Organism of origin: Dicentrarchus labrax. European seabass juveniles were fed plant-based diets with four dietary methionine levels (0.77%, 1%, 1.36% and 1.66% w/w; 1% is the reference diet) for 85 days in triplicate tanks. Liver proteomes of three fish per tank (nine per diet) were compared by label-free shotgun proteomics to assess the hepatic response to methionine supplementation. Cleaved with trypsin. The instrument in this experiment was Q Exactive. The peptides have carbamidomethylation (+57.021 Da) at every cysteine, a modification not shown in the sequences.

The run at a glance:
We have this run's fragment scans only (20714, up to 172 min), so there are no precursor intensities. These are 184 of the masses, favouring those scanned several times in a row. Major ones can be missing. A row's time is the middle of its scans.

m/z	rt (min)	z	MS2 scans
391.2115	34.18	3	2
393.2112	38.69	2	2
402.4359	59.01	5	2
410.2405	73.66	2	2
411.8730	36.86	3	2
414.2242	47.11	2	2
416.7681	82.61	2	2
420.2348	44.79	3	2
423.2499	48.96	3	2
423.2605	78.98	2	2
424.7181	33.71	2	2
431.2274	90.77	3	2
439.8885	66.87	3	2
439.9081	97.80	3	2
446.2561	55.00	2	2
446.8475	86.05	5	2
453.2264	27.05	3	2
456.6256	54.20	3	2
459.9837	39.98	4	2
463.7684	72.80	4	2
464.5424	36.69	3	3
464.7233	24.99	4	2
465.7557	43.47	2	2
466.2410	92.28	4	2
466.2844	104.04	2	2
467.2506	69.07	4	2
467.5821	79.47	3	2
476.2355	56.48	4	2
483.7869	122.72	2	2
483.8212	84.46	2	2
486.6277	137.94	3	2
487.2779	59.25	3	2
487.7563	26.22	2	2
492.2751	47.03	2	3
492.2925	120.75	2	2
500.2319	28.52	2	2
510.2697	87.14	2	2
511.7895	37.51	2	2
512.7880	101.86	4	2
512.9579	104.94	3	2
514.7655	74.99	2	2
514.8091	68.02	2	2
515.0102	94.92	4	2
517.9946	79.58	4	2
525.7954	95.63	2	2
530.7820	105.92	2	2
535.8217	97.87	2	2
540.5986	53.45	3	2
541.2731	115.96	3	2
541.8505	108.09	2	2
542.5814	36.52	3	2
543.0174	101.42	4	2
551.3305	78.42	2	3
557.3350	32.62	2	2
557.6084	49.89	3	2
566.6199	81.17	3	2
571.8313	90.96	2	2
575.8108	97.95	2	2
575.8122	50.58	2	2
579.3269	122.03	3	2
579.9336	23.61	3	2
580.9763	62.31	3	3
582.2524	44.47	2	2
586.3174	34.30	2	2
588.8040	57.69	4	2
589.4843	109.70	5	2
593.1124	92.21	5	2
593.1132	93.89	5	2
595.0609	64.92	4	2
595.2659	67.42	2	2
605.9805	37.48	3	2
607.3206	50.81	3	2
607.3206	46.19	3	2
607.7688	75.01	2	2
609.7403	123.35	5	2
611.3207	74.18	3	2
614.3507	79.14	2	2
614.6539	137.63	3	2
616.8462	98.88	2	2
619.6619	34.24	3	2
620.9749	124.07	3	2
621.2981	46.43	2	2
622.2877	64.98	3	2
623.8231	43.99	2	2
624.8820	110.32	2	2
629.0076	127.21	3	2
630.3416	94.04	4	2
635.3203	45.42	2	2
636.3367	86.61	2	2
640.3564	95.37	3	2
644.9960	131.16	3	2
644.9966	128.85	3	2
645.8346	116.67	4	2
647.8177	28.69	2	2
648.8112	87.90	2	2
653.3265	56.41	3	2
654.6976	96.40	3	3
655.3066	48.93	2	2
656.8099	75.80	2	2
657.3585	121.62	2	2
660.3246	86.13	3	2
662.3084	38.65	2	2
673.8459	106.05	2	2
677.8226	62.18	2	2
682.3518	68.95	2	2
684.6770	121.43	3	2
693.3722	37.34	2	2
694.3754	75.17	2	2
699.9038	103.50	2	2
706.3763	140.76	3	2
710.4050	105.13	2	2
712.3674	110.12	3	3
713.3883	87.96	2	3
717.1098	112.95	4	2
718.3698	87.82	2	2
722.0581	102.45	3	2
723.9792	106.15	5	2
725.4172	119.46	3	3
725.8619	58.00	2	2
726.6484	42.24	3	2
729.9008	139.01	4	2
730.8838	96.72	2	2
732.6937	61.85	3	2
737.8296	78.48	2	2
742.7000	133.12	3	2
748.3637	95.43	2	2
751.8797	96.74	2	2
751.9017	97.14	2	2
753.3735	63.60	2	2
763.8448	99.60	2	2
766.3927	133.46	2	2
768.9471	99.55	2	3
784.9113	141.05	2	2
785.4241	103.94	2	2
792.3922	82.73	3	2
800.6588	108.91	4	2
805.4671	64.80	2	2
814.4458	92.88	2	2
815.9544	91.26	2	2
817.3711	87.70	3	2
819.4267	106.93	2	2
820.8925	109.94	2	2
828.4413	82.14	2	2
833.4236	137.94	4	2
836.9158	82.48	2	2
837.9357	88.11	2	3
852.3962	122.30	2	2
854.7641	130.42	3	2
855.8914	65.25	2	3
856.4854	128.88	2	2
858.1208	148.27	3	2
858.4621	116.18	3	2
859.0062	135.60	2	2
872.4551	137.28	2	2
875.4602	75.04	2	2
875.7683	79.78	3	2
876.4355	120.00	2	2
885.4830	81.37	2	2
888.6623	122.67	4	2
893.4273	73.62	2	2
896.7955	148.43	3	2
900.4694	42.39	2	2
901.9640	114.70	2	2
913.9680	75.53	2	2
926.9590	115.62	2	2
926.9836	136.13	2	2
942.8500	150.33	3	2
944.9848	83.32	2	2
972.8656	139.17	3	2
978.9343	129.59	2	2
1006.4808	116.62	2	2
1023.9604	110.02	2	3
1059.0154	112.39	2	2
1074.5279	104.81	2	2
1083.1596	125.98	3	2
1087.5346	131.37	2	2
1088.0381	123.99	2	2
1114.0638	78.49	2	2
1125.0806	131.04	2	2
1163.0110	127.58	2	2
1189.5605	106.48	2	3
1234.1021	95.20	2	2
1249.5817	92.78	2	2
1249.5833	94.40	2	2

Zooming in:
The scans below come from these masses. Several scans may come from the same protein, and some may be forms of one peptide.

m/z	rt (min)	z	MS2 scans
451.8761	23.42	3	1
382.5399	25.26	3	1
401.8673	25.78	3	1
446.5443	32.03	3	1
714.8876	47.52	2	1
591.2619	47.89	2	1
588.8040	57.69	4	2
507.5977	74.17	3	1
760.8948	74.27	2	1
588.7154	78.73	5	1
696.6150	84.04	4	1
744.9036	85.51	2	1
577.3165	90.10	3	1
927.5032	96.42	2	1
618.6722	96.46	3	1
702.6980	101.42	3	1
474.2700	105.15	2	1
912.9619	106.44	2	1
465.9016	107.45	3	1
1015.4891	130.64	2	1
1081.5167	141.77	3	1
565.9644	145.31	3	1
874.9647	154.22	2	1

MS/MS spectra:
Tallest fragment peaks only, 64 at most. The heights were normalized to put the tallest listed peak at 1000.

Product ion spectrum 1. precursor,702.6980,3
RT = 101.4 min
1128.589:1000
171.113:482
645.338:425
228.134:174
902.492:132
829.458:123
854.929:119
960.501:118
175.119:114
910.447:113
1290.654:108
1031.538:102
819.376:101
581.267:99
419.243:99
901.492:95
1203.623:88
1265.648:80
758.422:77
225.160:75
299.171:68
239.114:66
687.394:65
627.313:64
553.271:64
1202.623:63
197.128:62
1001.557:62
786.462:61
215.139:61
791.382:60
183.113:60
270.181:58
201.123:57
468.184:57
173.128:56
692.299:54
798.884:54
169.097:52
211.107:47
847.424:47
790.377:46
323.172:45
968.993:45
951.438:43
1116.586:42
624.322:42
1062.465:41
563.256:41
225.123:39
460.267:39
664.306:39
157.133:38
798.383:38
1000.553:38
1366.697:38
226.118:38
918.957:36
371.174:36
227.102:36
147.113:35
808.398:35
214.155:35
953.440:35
Suggested sequence: VAVQLNDTHPAMAIPELMR
Chance of being right: 99%
From: Alpha-1,4 glucan phosphorylase (pygl, A0A8C4IMS3)
Peak annotations:
y(1) 175.119
y(3) 419.243
y(5) 645.338
y(5)++ 323.172
y(6) 758.422
y(7) 829.458
y(8) 960.501
y(9) 1031.538
y(10) 1128.589
y(11) 1265.648
y(12) 1366.697
y(14)++ 798.383
y(15)++ 854.929
y(16)++ 918.957
b(2) 171.113
b(3) 270.181
y(11)-H2O++ 624.322
y(16)-NH3++ 910.447
int. PA 169.097
int. PE 227.102
int. VQ 228.134
int. TH 239.114
int. AVQ 299.171
int. PAMA 371.174
int. NDTH 468.184
y(14)++ iso1 798.884

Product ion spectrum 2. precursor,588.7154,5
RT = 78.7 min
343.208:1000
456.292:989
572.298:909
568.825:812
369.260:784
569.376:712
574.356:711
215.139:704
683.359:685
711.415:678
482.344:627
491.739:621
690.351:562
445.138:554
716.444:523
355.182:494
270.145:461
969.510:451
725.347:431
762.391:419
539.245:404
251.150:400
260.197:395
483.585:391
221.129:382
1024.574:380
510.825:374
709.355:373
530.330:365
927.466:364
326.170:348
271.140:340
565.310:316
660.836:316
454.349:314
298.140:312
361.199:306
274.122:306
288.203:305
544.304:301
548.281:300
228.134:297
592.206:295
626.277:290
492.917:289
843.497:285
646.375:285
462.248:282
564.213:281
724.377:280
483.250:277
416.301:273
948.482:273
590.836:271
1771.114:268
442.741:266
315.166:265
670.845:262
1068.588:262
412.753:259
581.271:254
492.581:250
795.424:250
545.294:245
Suggested sequence: RVNMAHLCIVGSHAVNGVAEIHSNIIK
Chance of being right: 90%
From: Alpha-1,4 glucan phosphorylase (pygl, A0A8C4IMS3)
Peak annotations:
y(2) 260.197
y(5) 574.356
y(6) 711.415
y(7)++ 412.753
y(9) 1024.574
y(11)++ 590.836
b(5) 572.298
b(6) 709.355
b(6)++ 355.182
b(8)++ 491.739
b(9)++ 548.281
b(13)+++ 492.581
b(4)-H2O 483.250
b(12)-H2O++ 660.836
a(5) 544.304
int. GVA 228.134
int. VNG 271.140
int. SNI 315.166
b(13)+++ iso1 492.917

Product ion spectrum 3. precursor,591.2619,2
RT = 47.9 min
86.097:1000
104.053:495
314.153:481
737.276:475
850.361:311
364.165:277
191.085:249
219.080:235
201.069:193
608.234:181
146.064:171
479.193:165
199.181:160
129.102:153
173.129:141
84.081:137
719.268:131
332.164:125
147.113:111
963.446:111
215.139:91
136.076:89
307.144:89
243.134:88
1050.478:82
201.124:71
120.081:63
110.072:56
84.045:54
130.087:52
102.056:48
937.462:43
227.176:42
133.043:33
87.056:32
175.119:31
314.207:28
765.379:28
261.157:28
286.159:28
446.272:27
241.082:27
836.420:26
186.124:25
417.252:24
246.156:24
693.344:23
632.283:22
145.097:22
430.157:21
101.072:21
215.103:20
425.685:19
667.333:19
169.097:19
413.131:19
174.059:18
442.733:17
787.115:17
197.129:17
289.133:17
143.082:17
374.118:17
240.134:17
Suggested sequence: MSLIEEDGCK
Chance of being right: 99%
From: Alpha-1,4 glucan phosphorylase (pygl, A0A8C4IMS3)
Peak annotations:
y(1) 147.113
y(2) 307.144
y(3) 364.165
y(4) 479.193
y(5) 608.234
y(6) 737.276
y(7) 850.361
y(7)++ 425.685
y(8) 963.446
y(9) 1050.478
b(2) 219.080
b(3) 332.164
y(1)-H2O 129.102
y(1)-NH3 130.087
y(2)-H2O 289.133
y(6)-H2O 719.268
b(2)-H2O 201.069
b(3)-H2O 314.153
a(2) 191.085
int. SL-CO 173.129
int. LI-CO 199.181
int. SL 201.124
int. IE-CO 215.139
int. LI 227.176
int. IE 243.134
int. SLI 314.207
int. EED 374.118
imm E-H2O 84.045
imm K-NH3 84.081
imm L/I 86.097
imm E 102.056
imm M 104.053
imm C(cam) 133.043

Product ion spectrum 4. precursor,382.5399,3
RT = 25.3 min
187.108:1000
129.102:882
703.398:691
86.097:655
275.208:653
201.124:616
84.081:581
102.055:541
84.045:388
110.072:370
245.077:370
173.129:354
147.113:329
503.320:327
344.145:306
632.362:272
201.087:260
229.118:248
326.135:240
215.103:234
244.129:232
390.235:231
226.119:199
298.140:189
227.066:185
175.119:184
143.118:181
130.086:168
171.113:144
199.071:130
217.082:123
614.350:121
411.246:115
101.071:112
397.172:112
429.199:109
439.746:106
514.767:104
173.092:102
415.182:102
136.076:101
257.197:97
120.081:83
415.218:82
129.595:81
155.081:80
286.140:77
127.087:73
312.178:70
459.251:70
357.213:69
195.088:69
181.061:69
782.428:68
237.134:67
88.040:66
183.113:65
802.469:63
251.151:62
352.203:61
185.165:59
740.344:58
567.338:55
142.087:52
Suggested sequence: VEDVAELDKK
Chance of being right: 99%
From: Alpha-1,4 glucan phosphorylase (pygl, A0A8C4IMS3)
Peak annotations:
y(1) 147.113
y(2) 275.208
y(3) 390.235
y(4) 503.320
y(5) 632.362
y(6) 703.398
y(6)++ 352.203
y(7) 802.469
y(8)++ 459.251
b(2) 229.118
b(3) 344.145
y(1)-H2O 129.102
y(1)-NH3 130.086
y(2)-H2O 257.197
y(2)-NH3++ 129.595
y(3)-NH3++ 187.108
y(5)-H2O 614.350
y(9)-H2O++ 514.767
b(3)-H2O 326.135
a(2) 201.124
int. VA-CO 143.118
int. VA 171.113
int. AE-CO 173.092
int. AE 201.087
int. DV 215.103
int. ED-CO 217.082
int. ED-H2O 227.066
int. DK 244.129
int. ED 245.077
int. DVA 286.140
int. LDK 357.213
int. EDVA 415.182
int. AELD 429.199
imm E-H2O 84.045
imm K-NH3 84.081
imm L/I 86.097
imm D 88.040
imm E 102.055

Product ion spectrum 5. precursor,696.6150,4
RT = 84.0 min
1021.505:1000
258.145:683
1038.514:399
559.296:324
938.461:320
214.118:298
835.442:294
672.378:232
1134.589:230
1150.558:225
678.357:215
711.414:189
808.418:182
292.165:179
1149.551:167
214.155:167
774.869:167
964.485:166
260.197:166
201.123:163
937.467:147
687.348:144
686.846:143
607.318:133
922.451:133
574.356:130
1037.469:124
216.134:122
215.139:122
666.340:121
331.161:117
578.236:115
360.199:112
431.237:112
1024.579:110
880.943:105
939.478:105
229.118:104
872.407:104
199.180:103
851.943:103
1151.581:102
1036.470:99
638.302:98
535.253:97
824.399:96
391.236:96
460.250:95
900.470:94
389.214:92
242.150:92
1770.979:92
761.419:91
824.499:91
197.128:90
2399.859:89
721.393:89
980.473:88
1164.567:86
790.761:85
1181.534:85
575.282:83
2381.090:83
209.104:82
Compared with scan 2, this peptide measures about 156.11 Da lighter. Recurring here: scan 2's y(2), y(5), y(6) and y(9).
Suggested sequence: VNMAHLCIVGSHAVNGVAEIHSNIIK
Chance of being right: 90%
From: Alpha-1,4 glucan phosphorylase (pygl, A0A8C4IMS3)
Peak annotations:
y(2) 260.197
y(5) 574.356
y(6) 711.414
y(7) 824.499
y(9) 1024.579
b(2) 214.118
b(6) 666.340
b(9) 1038.514
b(19)++ 980.473
b(11)-H2O 1164.567

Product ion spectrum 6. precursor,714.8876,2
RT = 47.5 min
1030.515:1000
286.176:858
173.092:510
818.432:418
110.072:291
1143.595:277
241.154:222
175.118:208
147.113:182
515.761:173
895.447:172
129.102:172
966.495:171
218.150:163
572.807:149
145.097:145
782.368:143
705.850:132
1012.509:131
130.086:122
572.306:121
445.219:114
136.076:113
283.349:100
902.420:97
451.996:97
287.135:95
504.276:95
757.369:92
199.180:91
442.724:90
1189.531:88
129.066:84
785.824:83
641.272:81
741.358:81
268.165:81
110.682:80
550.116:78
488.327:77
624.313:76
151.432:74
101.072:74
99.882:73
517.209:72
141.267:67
Suggested sequence: TAILPDSRLDEAK
Chance of being right: 99%
From: Sidoreflexin (sfxn2, A0A8C4INY6)
Peak annotations:
y(1) 147.113
y(2) 218.150
y(7) 818.432
y(9) 1030.515
y(9)++ 515.761
y(10) 1143.595
y(10)++ 572.306
b(2) 173.092
b(3) 286.176
y(1)-H2O 129.102
y(1)-NH3 130.086
y(9)-H2O 1012.509
b(3)-H2O 268.165
a(2) 145.097
y(10)++ iso1 572.807

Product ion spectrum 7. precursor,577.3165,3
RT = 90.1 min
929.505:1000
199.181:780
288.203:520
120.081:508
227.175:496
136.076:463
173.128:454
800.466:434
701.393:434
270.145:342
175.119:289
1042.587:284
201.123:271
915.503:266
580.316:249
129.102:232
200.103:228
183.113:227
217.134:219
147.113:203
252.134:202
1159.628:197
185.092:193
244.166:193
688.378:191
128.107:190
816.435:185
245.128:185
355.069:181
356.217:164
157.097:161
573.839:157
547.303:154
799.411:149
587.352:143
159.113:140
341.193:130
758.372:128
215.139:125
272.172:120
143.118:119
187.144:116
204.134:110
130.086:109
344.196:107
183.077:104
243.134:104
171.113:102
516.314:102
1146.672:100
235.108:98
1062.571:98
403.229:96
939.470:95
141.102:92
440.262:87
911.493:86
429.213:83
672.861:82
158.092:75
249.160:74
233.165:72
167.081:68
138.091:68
Suggested sequence: VTSVPSPFVQFTVGHK
Chance of being right: 99%
From: Extended synaptotagmin-2 (LOC127353164, A0A8C4ILL3)
Peak annotations:
y(1) 147.113
y(3) 341.193
y(4) 440.262
y(6) 688.378
y(7) 816.435
y(8) 915.503
y(9) 1062.571
y(10) 1159.628
y(10)++ 580.316
b(2) 201.123
y(1)-H2O 129.102
y(1)-NH3 130.086
y(7)-NH3 799.411
b(2)-H2O 183.113
b(3)-H2O 270.145
a(2) 173.128
int. PFV 344.196
int. PSPF 429.213
imm F 120.081

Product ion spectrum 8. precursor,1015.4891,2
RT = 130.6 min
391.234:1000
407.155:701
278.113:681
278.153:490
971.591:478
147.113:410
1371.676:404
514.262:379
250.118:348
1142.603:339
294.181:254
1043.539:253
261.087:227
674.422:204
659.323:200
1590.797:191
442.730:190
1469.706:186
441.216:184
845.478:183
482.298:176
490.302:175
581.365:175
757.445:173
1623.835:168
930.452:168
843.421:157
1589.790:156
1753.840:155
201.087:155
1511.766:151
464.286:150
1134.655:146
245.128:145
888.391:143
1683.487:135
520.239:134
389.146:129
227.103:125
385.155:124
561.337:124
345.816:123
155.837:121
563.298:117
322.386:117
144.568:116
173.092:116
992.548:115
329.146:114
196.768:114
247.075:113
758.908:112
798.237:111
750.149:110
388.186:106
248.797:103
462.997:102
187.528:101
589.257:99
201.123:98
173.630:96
Suggested sequence: NYELCDTYPTVLAVPFK
Chance of being right: 90%
From: Myotubularin (mtm1, A0A8C4GX71)
Peak annotations:
y(1) 147.113
y(2) 294.181
y(3) 391.234
y(4) 490.302
y(5) 561.337
y(6) 674.422
y(9) 971.591
y(10) 1134.655
y(14) 1623.835
b(2) 278.113
b(3) 407.155
b(4) 520.239
b(2)-NH3 261.087
b(3)-H2O 389.146
a(2) 250.118
int. TV 201.123
int. PF 245.128
int. PTVLA 482.298
int. PTVLAV 581.365

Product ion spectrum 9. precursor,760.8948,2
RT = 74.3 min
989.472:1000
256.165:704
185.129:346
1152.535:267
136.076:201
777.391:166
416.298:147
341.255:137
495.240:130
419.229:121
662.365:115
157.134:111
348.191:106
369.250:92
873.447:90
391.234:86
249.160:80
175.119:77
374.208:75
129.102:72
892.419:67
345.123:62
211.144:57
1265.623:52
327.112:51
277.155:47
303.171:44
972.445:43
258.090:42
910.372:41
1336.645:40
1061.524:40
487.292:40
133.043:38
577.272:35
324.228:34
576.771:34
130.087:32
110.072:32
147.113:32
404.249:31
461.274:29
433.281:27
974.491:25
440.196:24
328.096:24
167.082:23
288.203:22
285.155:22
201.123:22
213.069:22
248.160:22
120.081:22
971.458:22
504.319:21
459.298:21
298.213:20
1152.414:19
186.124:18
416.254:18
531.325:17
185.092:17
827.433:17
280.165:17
Suggested sequence: IAALYPDDMDKLR
Chance of being right: 99%
From: Alpha-1,4 glucan phosphorylase (pygl, A0A8C4IMS3)
Peak annotations:
y(1) 175.119
y(2) 288.203
y(3) 416.298
y(4) 531.325
y(5) 662.365
y(6) 777.391
y(7) 892.419
y(8) 989.472
y(8)++ 495.240
y(9) 1152.535
y(9)++ 576.771
y(10) 1265.623
y(11) 1336.645
b(2) 185.129
b(3) 256.165
b(4) 369.250
y(8)-H2O 971.458
b(9)-H2O 972.445
a(2) 157.134
a(4) 341.255
int. LY-CO 249.160
int. LY 277.155
int. ALY 348.191
int. LYP 374.208
int. AALY 419.229
imm Y 136.076
y(9)++ iso1 577.272

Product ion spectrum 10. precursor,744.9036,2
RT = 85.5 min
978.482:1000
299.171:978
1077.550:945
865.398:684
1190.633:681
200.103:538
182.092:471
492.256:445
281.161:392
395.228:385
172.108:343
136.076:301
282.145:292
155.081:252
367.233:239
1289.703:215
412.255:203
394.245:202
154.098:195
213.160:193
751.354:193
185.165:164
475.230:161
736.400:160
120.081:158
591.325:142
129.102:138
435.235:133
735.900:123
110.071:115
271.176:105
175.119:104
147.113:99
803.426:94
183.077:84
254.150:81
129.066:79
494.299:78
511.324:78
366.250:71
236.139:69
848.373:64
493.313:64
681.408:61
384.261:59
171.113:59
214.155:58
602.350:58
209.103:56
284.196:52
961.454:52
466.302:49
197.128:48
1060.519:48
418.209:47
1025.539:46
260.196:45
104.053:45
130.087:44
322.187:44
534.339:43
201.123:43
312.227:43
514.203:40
Suggested sequence: QAVIVLNCVGPYR
Chance of being right: 99%
From: Saccharopine dehydrogenase-like oxidoreductase (LOC127351551, A0A8C4GH44)
Peak annotations:
y(1) 175.119
y(3) 435.235
y(4) 492.256
y(5) 591.325
y(6) 751.354
y(7) 865.398
y(8) 978.482
y(9) 1077.550
y(10) 1190.633
y(11) 1289.703
b(2) 200.103
b(3) 299.171
b(4) 412.255
b(5) 511.324
y(3)-NH3 418.209
y(4)-NH3 475.230
y(7)-NH3 848.373
y(8)-NH3 961.454
y(9)-NH3 1060.519
b(2)-H2O 182.092
b(2)-NH3 183.077
b(3)-H2O 281.161
b(3)-NH3 282.145
b(4)-H2O 394.245
b(4)-NH3 395.228
b(5)-H2O 493.313
b(5)-NH3 494.299
a(2) 172.108
a(3) 271.176
a(4) 384.261
parent-H2O++ 735.900
int. GP 155.081
int. AV 171.113
int. VI-CO 185.165
int. VI 213.160
int. VGP 254.150
int. AVI 284.196
int. VIV 312.227
imm Y 136.076
parent-H2O++ iso1 736.400

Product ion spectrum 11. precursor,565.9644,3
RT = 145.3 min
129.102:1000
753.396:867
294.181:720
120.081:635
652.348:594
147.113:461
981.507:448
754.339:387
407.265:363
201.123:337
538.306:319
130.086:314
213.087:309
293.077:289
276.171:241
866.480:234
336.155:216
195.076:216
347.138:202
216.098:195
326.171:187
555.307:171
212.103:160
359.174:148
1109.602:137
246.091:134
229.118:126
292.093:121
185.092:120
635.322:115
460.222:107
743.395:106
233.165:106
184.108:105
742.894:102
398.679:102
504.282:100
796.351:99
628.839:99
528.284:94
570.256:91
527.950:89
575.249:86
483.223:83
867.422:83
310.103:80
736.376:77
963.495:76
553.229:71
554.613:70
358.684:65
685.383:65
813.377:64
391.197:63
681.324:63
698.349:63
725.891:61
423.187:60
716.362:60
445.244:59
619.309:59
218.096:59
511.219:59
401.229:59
Suggested sequence: NPDLFKDITNMLFK
Chance of being right: 99%
From: Alpha-1,4 glucan phosphorylase (pygl, A0A8C4IMS3)
Peak annotations:
y(1) 147.113
y(2) 294.181
y(3) 407.265
y(4) 538.306
y(5) 652.348
y(6) 753.396
y(7) 866.480
y(8) 981.507
y(9) 1109.602
y(9)++ 555.307
y(10)++ 628.839
y(11)++ 685.383
y(12)++ 742.894
y(13)+++ 527.950
b(2) 212.103
y(1)-H2O 129.102
y(1)-NH3 130.086
y(2)-H2O 276.171
y(5)-NH3 635.322
y(6)-NH3 736.376
y(8)-H2O 963.495
b(2)-NH3 195.076
b(3)-NH3 310.103
b(4)-NH3 423.187
b(5)-NH3 570.256
b(6)-NH3 698.349
b(7)-NH3 813.377
a(2) 184.108
int. PD-CO 185.092
int. DL-CO 201.123
int. PD 213.087
int. TN 216.098
int. NM-CO 218.096
int. DL 229.118
int. NM 246.091
int. PDL 326.171
int. TNM 347.138
int. NML 359.174
int. FKD 391.197
int. ITNM 460.222
int. DLFK 504.282
int. PDLFKD 716.362
imm F 120.081
y(13)+++ iso1 528.284
y(12)++ iso1 743.395

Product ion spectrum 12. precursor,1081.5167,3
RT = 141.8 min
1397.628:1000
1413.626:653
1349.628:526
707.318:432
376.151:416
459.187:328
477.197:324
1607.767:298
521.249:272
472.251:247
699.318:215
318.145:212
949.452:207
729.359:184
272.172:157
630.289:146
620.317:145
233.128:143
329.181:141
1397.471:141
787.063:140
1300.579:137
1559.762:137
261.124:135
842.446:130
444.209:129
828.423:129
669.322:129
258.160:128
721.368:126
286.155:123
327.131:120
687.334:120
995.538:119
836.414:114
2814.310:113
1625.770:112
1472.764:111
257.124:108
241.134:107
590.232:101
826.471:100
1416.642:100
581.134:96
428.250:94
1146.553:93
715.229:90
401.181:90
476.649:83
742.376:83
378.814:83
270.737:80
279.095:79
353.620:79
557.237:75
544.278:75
Suggested sequence: WVDTQVVLAM[+15.9949]PYDTPIPGYMNNTVNTMR
Chance of being right: 90%
From: Alpha-1,4 glucan phosphorylase (pygl, A0A8C4IMS3)
Peak annotations:
y(4) 521.249
y(4)++ 261.124
y(5) 620.317
y(6) 721.368
y(8) 949.452
y(11) 1300.579
y(12) 1397.628
y(12)++ 699.318
y(14) 1607.767
b(2) 286.155
b(3) 401.181
b(5) 630.289
b(6) 729.359
b(7) 828.423
a(2) 258.160
int. PGY 318.145
int. TQV 329.181
int. PYD 376.151
int. TQVV 428.250
int. VDTQ 444.209
int. PYDT 477.197
int. PYDTPI 687.334

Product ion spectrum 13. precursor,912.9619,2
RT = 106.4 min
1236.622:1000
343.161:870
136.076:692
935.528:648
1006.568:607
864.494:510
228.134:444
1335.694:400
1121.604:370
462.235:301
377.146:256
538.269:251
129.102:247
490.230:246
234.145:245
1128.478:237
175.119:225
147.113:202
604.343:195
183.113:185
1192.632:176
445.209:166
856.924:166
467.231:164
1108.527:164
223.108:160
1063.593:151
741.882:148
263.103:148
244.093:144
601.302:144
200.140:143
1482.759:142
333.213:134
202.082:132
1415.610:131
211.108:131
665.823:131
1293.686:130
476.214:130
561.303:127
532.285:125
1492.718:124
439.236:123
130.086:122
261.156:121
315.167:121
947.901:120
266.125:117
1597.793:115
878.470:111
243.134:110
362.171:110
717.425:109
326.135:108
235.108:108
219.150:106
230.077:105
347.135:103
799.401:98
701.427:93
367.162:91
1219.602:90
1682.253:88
Suggested sequence: LNDFVDDAAFIRDVSK
Chance of being right: 99%
From: Alpha-1,4 glucan phosphorylase (pygl, A0A8C4IMS3)
Peak annotations:
y(1) 147.113
y(2) 234.145
y(3) 333.213
y(5) 604.343
y(6) 717.425
y(7) 864.494
y(8) 935.528
y(9) 1006.568
y(10) 1121.604
y(10)++ 561.303
y(11) 1236.622
y(12) 1335.694
y(13) 1482.759
y(13)++ 741.882
y(14) 1597.793
y(14)++ 799.401
b(2) 228.134
b(3) 343.161
b(4) 490.230
b(13) 1492.718
y(1)-H2O 129.102
y(1)-NH3 130.086
y(11)-NH3 1219.602
b(2)-NH3 211.108
b(3)-NH3 326.135
a(2) 200.140
a(3) 315.167
a(4) 462.235
int. ND-CO 202.082
int. ND 230.077
int. DF-CO 235.108
int. DF 263.103
int. DFV 362.171
int. NDF 377.146
int. NDFV 476.214
int. FIRD 532.285

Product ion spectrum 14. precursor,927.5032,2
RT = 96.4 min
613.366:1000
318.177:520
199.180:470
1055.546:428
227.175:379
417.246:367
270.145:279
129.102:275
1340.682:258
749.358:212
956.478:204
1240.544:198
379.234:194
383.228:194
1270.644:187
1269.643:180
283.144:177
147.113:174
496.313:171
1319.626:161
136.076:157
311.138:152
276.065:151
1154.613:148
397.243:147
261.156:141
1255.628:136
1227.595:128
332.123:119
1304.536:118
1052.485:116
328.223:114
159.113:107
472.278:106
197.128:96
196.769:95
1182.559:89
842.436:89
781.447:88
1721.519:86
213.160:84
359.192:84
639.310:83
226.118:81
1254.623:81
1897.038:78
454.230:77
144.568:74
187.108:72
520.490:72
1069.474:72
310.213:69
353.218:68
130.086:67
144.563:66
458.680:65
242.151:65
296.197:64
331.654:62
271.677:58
Suggested sequence: LITSVADVVNNDPVVGNK
Chance of being right: 99%
From: Alpha-1,4 glucan phosphorylase (pygl, A0A8C4IMS3)
Peak annotations:
y(1) 147.113
y(2) 261.156
y(3) 318.177
y(4) 417.246
y(6) 613.366
y(8) 842.436
y(9) 956.478
y(10) 1055.546
y(11) 1154.613
y(12) 1269.643
y(13) 1340.682
b(2) 227.175
b(3) 328.223
y(1)-H2O 129.102
y(1)-NH3 130.086
b(3)-H2O 310.213
b(4)-H2O 397.243
b(5)-H2O 496.313
b(8)-H2O 781.447
a(2) 199.180
int. SV-CO 159.113
int. SV 187.108
int. PV 197.128
int. PVV 296.197
int. PVVG 353.218
int. TSVA 359.192
y(12) iso1 1270.644

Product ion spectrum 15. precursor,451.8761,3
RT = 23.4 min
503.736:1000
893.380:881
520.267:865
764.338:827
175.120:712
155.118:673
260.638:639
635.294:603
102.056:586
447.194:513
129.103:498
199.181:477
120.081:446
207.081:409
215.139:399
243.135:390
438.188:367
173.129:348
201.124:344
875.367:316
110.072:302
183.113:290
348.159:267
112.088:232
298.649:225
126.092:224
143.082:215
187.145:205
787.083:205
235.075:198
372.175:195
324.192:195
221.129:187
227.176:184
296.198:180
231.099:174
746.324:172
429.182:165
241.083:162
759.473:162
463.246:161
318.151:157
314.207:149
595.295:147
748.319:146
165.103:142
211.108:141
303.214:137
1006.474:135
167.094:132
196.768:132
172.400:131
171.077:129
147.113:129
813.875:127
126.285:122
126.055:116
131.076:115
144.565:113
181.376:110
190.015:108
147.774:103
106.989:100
Suggested sequence: M[+15.9949]SLIEEDGCKR
Chance of being right: 99%
From: Alpha-1,4 glucan phosphorylase (pygl, A0A8C4IMS3)
Peak annotations:
y(1) 175.120
y(2) 303.214
y(3) 463.246
y(4) 520.267
y(4)++ 260.638
y(5) 635.294
y(5)++ 318.151
y(6) 764.338
y(7) 893.380
y(7)++ 447.194
y(8) 1006.474
y(8)++ 503.736
b(2) 235.075
b(3) 348.159
y(6)-H2O 746.324
y(7)-H2O 875.367
y(7)-H2O++ 438.188
b(2)-CH4SO 171.077
a(2) 207.081
int. SL-CO 173.129
int. SL-H2O 183.113
int. LI-CO 199.181
int. SL 201.124
int. IE-CO 215.139
int. LI 227.176
int. IE 243.135
int. SLI-H2O 296.198
int. SLI 314.207
int. IEE 372.175
imm E 102.056
imm R-NH3 112.088

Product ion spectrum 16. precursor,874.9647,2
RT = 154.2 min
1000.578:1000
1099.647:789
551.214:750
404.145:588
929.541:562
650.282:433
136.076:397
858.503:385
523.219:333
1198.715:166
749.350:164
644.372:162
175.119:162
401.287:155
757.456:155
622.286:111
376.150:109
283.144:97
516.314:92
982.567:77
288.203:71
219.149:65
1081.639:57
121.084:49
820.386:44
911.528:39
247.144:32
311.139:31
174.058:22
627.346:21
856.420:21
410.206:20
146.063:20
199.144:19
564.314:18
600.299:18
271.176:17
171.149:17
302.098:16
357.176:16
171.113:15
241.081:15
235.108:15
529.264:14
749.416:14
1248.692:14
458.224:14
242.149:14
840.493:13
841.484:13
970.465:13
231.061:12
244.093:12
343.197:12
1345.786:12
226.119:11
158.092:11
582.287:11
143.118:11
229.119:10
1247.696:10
Suggested sequence: [-17.0265]-QEYFVVAATLQDIIR
Chance of being right: 99%
From: Alpha-1,4 glucan phosphorylase (pygl, A0A8C4IMS3)
Peak annotations:
y(1) 175.119
y(2) 288.203
y(3) 401.287
y(4) 516.314
y(5) 644.372
y(6) 757.456
y(7) 858.503
y(8) 929.541
y(9) 1000.578
y(10) 1099.647
y(11) 1198.715
y(12) 1345.786
b(2) 241.081
b(3) 404.145
b(4) 551.214
b(5) 650.282
b(6) 749.350
b(7) 820.386
y(1)-NH3 158.092
y(2)-NH3 271.176
y(5)-NH3 627.346
y(7)-H2O 840.493
y(7)-NH3 841.484
y(8)-H2O 911.528
y(9)-H2O 982.567
y(10)-H2O 1081.639
a(3) 376.150
a(4) 523.219
a(5) 622.286
int. VA-CO 143.118
int. VA 171.113
int. VV-CO 171.149
int. VV 199.144
int. FV-CO 219.149
int. DI 229.119
int. LQ 242.149
int. QD 244.093
int. FV 247.144
int. YF-CO 283.144
int. YF 311.139
int. TLQ 343.197
int. LQD 357.176
int. YFV 410.206
int. TLQD 458.224
imm Y 136.076

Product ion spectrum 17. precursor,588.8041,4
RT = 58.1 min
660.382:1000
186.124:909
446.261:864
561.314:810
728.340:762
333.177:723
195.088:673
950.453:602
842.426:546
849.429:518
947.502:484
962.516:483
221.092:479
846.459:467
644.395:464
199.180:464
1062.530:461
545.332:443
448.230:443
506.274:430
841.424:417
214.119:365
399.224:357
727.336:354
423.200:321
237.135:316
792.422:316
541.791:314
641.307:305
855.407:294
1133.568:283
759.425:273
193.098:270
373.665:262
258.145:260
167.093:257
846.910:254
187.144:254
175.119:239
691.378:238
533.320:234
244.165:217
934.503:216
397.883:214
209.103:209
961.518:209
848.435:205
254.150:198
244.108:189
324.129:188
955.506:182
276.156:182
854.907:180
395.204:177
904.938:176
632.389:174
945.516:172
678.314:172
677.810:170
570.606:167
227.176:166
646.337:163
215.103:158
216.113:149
Suggested sequence: no peptide assigned

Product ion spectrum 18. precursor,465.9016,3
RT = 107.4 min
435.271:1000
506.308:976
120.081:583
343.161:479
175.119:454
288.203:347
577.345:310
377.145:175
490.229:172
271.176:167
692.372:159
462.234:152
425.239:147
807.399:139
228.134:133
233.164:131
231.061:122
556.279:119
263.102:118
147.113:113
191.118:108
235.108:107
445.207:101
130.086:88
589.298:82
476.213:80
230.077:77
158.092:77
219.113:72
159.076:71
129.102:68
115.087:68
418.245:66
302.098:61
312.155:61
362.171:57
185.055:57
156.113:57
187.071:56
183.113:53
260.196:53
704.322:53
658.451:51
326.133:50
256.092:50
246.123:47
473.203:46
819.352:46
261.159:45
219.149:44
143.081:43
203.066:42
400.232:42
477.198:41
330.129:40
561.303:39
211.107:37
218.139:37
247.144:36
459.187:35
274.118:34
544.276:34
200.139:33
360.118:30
Relative to scan 13, the neutral mass is about 429.23 Da lighter. Recurring here: that scan's b(2), b(3) and b(4). Moved by the same mass: that scan's y(5) to 175.119 (y(1) here), y(6) to 288.203 (y(2) here), y(7) to 435.271 (y(3) here), y(8) to 506.308 (y(4) here), y(9) to 577.345 (y(5) here).
Suggested sequence: LNDFVDDAAFIR
Chance of being right: 99%
From: Alpha-1,4 glucan phosphorylase (pygl, A0A8C4IMS3)
Peak annotations:
y(1) 175.119
y(2) 288.203
y(3) 435.271
y(3)++ 218.139
y(4) 506.308
y(5) 577.345
y(6) 692.372
y(7) 807.399
b(2) 228.134
b(3) 343.161
b(4) 490.229
b(5) 589.298
b(6) 704.322
b(7) 819.352
y(1)-NH3 158.092
y(2)-NH3 271.176
y(3)-NH3 418.245
b(2)-NH3 211.107
b(3)-NH3 326.133
b(4)-NH3 473.203
a(2) 200.139
a(4) 462.234
a(5) 561.303
int. AA-CO 115.087
int. AA 143.081
int. DA-CO 159.076
int. DA 187.071
int. AF-CO 191.118
int. DD-CO 203.066
int. AF 219.113
int. FV-CO 219.149
int. ND 230.077
int. DD 231.061
int. FI-CO 233.164
int. DF-CO 235.108
int. FV 247.144
int. FI 261.159
int. DF 263.102
int. DDA 302.098
int. VDD 330.129
int. DFV 362.171
int. NDF 377.145
int. NDFV 476.213
int. DFVD 477.198
imm F 120.081

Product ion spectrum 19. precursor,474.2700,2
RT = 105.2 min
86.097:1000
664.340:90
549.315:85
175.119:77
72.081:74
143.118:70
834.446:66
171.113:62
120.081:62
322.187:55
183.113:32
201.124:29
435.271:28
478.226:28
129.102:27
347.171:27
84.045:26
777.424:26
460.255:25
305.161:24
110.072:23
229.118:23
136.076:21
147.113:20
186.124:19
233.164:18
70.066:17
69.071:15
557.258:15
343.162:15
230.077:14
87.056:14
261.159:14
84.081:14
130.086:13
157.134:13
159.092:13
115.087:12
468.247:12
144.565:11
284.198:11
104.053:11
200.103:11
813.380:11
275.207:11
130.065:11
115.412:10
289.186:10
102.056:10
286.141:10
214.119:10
Suggested sequence: LGLDNIFR
Chance of being right: 99%
From: Uncharacterized protein (A0A8C4DYG6)
Peak annotations:
y(1) 175.119
y(2) 322.187
y(3) 435.271
y(4) 549.315
y(5) 664.340
y(6) 777.424
y(7) 834.446
b(2) 171.113
b(3) 284.198
y(2)-NH3 305.161
a(2) 143.118
int. LD-CO 201.124
int. LD 229.118
int. DN 230.077
int. IF-CO 233.164
int. IF 261.159
int. GLD 286.141
int. LDN 343.162
imm L/I 86.097
imm N 87.056
imm F 120.081

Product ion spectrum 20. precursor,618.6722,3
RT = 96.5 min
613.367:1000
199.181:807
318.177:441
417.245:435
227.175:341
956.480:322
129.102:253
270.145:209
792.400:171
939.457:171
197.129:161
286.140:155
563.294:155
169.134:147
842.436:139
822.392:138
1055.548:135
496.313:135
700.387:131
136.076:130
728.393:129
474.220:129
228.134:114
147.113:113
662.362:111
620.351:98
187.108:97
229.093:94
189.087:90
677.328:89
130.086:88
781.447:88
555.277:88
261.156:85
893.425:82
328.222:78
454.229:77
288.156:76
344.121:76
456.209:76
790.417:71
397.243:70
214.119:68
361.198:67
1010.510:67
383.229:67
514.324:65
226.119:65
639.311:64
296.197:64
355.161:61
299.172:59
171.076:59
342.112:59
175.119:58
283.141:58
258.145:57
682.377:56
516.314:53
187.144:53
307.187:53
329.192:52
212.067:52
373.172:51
Same neutral mass as scan 14, at another charge and at about the same time. Recurring here: that scan's y(1), y(2), y(3), y(4), y(6), y(8), y(9) and y(10).
Suggested sequence: LITSVADVVNNDPVVGNK
Chance of being right: 99%
From: Alpha-1,4 glucan phosphorylase (pygl, A0A8C4IMS3)
Peak annotations:
y(1) 147.113
y(2) 261.156
y(3) 318.177
y(4) 417.245
y(5) 516.314
y(6) 613.367
y(6)++ 307.187
y(7) 728.393
y(8) 842.436
y(9) 956.480
y(10) 1055.548
b(2) 227.175
b(3) 328.222
b(5) 514.324
b(7) 700.387
y(1)-H2O 129.102
y(1)-NH3 130.086
y(9)-NH3 939.457
b(4)-H2O 397.243
b(5)-H2O 496.313
b(7)-H2O 682.377
b(8)-H2O 781.447
a(2) 199.181
int. PV-CO 169.134
int. TS-H2O 171.076
int. SV 187.108
int. TS 189.087
int. PV 197.129
int. VN 214.119
int. NN 229.093
int. SVA 258.145
int. TSV-H2O 270.145
int. VAD 286.140
int. TSV 288.156
int. PVV 296.197
int. NND 344.121
int. SVAD 373.172

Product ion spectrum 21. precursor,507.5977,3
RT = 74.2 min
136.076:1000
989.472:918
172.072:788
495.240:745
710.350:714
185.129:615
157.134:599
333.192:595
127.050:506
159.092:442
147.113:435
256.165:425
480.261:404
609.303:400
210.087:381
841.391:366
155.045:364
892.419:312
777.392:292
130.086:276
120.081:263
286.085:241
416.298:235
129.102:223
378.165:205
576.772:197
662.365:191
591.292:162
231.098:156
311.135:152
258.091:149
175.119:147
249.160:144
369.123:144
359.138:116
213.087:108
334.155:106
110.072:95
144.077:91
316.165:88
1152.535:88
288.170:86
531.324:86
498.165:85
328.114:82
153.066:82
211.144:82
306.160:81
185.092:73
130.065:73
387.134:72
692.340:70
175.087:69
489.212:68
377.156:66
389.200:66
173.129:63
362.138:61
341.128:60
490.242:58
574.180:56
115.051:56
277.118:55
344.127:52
The same neutral mass as scan 9, in a different charge state and at about the same time. The peaks in common include that scan's y(4), y(5), y(6), y(7), y(8), y(8)++, y(9) and y(9)++.
Suggested sequence: IAALYPDDMDKLR
Chance of being right: 99%
From: Alpha-1,4 glucan phosphorylase (pygl, A0A8C4IMS3)
Peak annotations:
y(1) 175.119
y(3) 416.298
y(4) 531.324
y(5) 662.365
y(6) 777.392
y(6)++ 389.200
y(7) 892.419
y(8) 989.472
y(8)++ 495.240
y(9) 1152.535
y(9)++ 576.772
b(2) 185.129
b(3) 256.165
a(2) 157.134
int. PDD 328.114
int. PDDMD 574.180
imm Y 136.076

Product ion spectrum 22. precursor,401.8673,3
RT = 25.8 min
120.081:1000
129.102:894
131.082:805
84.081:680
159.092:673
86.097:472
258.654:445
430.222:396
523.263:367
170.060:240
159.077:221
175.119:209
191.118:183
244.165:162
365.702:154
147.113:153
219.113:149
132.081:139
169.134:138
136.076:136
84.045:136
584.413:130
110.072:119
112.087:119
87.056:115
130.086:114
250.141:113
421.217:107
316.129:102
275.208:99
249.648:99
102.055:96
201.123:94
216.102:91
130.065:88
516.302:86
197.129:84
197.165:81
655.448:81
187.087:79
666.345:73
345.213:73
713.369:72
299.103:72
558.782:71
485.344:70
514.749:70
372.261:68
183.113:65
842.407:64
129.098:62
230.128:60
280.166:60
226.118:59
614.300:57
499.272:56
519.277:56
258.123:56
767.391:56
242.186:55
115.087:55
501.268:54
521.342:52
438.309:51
Suggested sequence: SAWEVDQGRR
Chance of being right: 99%
From: Medium-chain specific acyl-CoA dehydrogenase, mitochondrial (A0A8C4IVG0)
Peak annotations:
y(1) 175.119
y(4) 516.302
y(4)++ 258.654
y(6)++ 365.702
y(7)++ 430.222
y(8)++ 523.263
y(9)++ 558.782
b(2) 159.077
y(4)-NH3 499.272
y(4)-NH3++ 250.141
y(5)-NH3 614.300
y(6)-NH3 713.369
y(7)-NH3 842.407
y(7)-H2O++ 421.217
y(8)-NH3++ 514.749
a(2) 131.082
imm E-H2O 84.045
imm E 102.055
imm R-NH3 112.087
imm W 159.092

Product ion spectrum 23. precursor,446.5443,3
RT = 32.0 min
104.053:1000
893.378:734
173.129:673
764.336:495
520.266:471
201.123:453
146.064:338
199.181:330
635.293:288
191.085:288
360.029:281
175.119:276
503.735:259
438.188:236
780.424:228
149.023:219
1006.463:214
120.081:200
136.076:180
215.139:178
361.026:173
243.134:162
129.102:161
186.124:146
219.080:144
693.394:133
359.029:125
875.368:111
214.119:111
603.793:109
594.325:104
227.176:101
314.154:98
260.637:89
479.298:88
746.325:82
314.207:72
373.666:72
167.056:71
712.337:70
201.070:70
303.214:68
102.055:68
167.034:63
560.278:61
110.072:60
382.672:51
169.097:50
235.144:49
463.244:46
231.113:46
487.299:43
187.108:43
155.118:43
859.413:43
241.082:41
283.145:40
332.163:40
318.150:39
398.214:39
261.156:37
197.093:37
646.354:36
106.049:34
Against scan 15, this peptide measures about 16.00 Da lighter. Recurring here: that scan's y(4), y(4)++, y(5), y(5)++, y(6), y(7), y(8) and y(8)++. Moved by the same mass: that scan's b(2) to 219.080, b(3) to 332.163.
Suggested sequence: MSLIEEDGCKR
Chance of being right: 99%
From: Alpha-1,4 glucan phosphorylase (pygl, A0A8C4IMS3)
Peak annotations:
y(1) 175.119
y(2) 303.214
y(3) 463.244
y(4) 520.266
y(4)++ 260.637
y(5) 635.293
y(5)++ 318.150
y(6) 764.336
y(6)++ 382.672
y(7) 893.378
y(8) 1006.463
y(8)++ 503.735
y(9)++ 560.278
y(10)++ 603.793
b(2) 219.080
b(3) 332.163
y(6)-H2O 746.325
y(6)-H2O++ 373.666
y(7)-H2O++ 438.188
b(2)-H2O 201.070
b(3)-H2O 314.154
a(2) 191.085
int. SL-CO 173.129
int. LI-CO 199.181
int. SL 201.123
int. IE-CO 215.139
int. LI 227.176
int. IE 243.134
int. SLI 314.207
imm E 102.055
imm M 104.053

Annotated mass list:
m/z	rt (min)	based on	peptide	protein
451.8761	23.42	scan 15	M[+15.9949]SLIEEDGCKR	pygl
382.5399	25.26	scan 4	VEDVAELDKK	pygl
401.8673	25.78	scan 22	SAWEVDQGRR	Medium-chain specific acyl-CoA dehydrogenase, mitochondrial (A0A8C4IVG0)
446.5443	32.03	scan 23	MSLIEEDGCKR	pygl
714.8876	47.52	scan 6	TAILPDSRLDEAK	sfxn2
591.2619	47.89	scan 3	MSLIEEDGCK	pygl
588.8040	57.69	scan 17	unassigned	-
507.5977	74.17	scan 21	IAALYPDDMDKLR	pygl
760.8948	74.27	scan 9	IAALYPDDMDKLR	pygl
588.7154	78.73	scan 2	RVNMAHLCIVGSHAVNGVAEIHSNIIK	pygl
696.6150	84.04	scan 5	VNMAHLCIVGSHAVNGVAEIHSNIIK	pygl
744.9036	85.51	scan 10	QAVIVLNCVGPYR	Saccharopine dehydrogenase-like oxidoreductase (A0A8C4GH44)
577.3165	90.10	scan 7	VTSVPSPFVQFTVGHK	Extended synaptotagmin-2 (A0A8C4ILL3)
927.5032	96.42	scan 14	LITSVADVVNNDPVVGNK	pygl
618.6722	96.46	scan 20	LITSVADVVNNDPVVGNK	pygl
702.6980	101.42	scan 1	VAVQLNDTHPAMAIPELMR	pygl
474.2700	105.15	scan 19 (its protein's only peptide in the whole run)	LGLDNIFR	Uncharacterized protein (A0A8C4DYG6) (rests on one peptide)
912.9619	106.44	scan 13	LNDFVDDAAFIRDVSK	pygl
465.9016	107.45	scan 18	LNDFVDDAAFIR	pygl
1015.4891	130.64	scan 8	NYELCDTYPTVLAVPFK	mtm1
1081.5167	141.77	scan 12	WVDTQVVLAM[+15.9949]PYDTPIPGYMNNTVNTMR	pygl
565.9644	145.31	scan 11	NPDLFKDITNMLFK	pygl
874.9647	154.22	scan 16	[-17.0265]-QEYFVVAATLQDIIR	pygl

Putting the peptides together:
- Scans 1, 2, 3, 4, 5, 9, 11, 12, 13, 14, 15, 16, 18, 20, 21 and 23: 13 peptides of Alpha-1,4 glucan phosphorylase (pygl, A0A8C4IMS3). These scans cover residues 255-282, 335-349, 371-389, 452-464, 466-502, 559-574, 660-677, 753-762 and 792-805 of its 892 residues.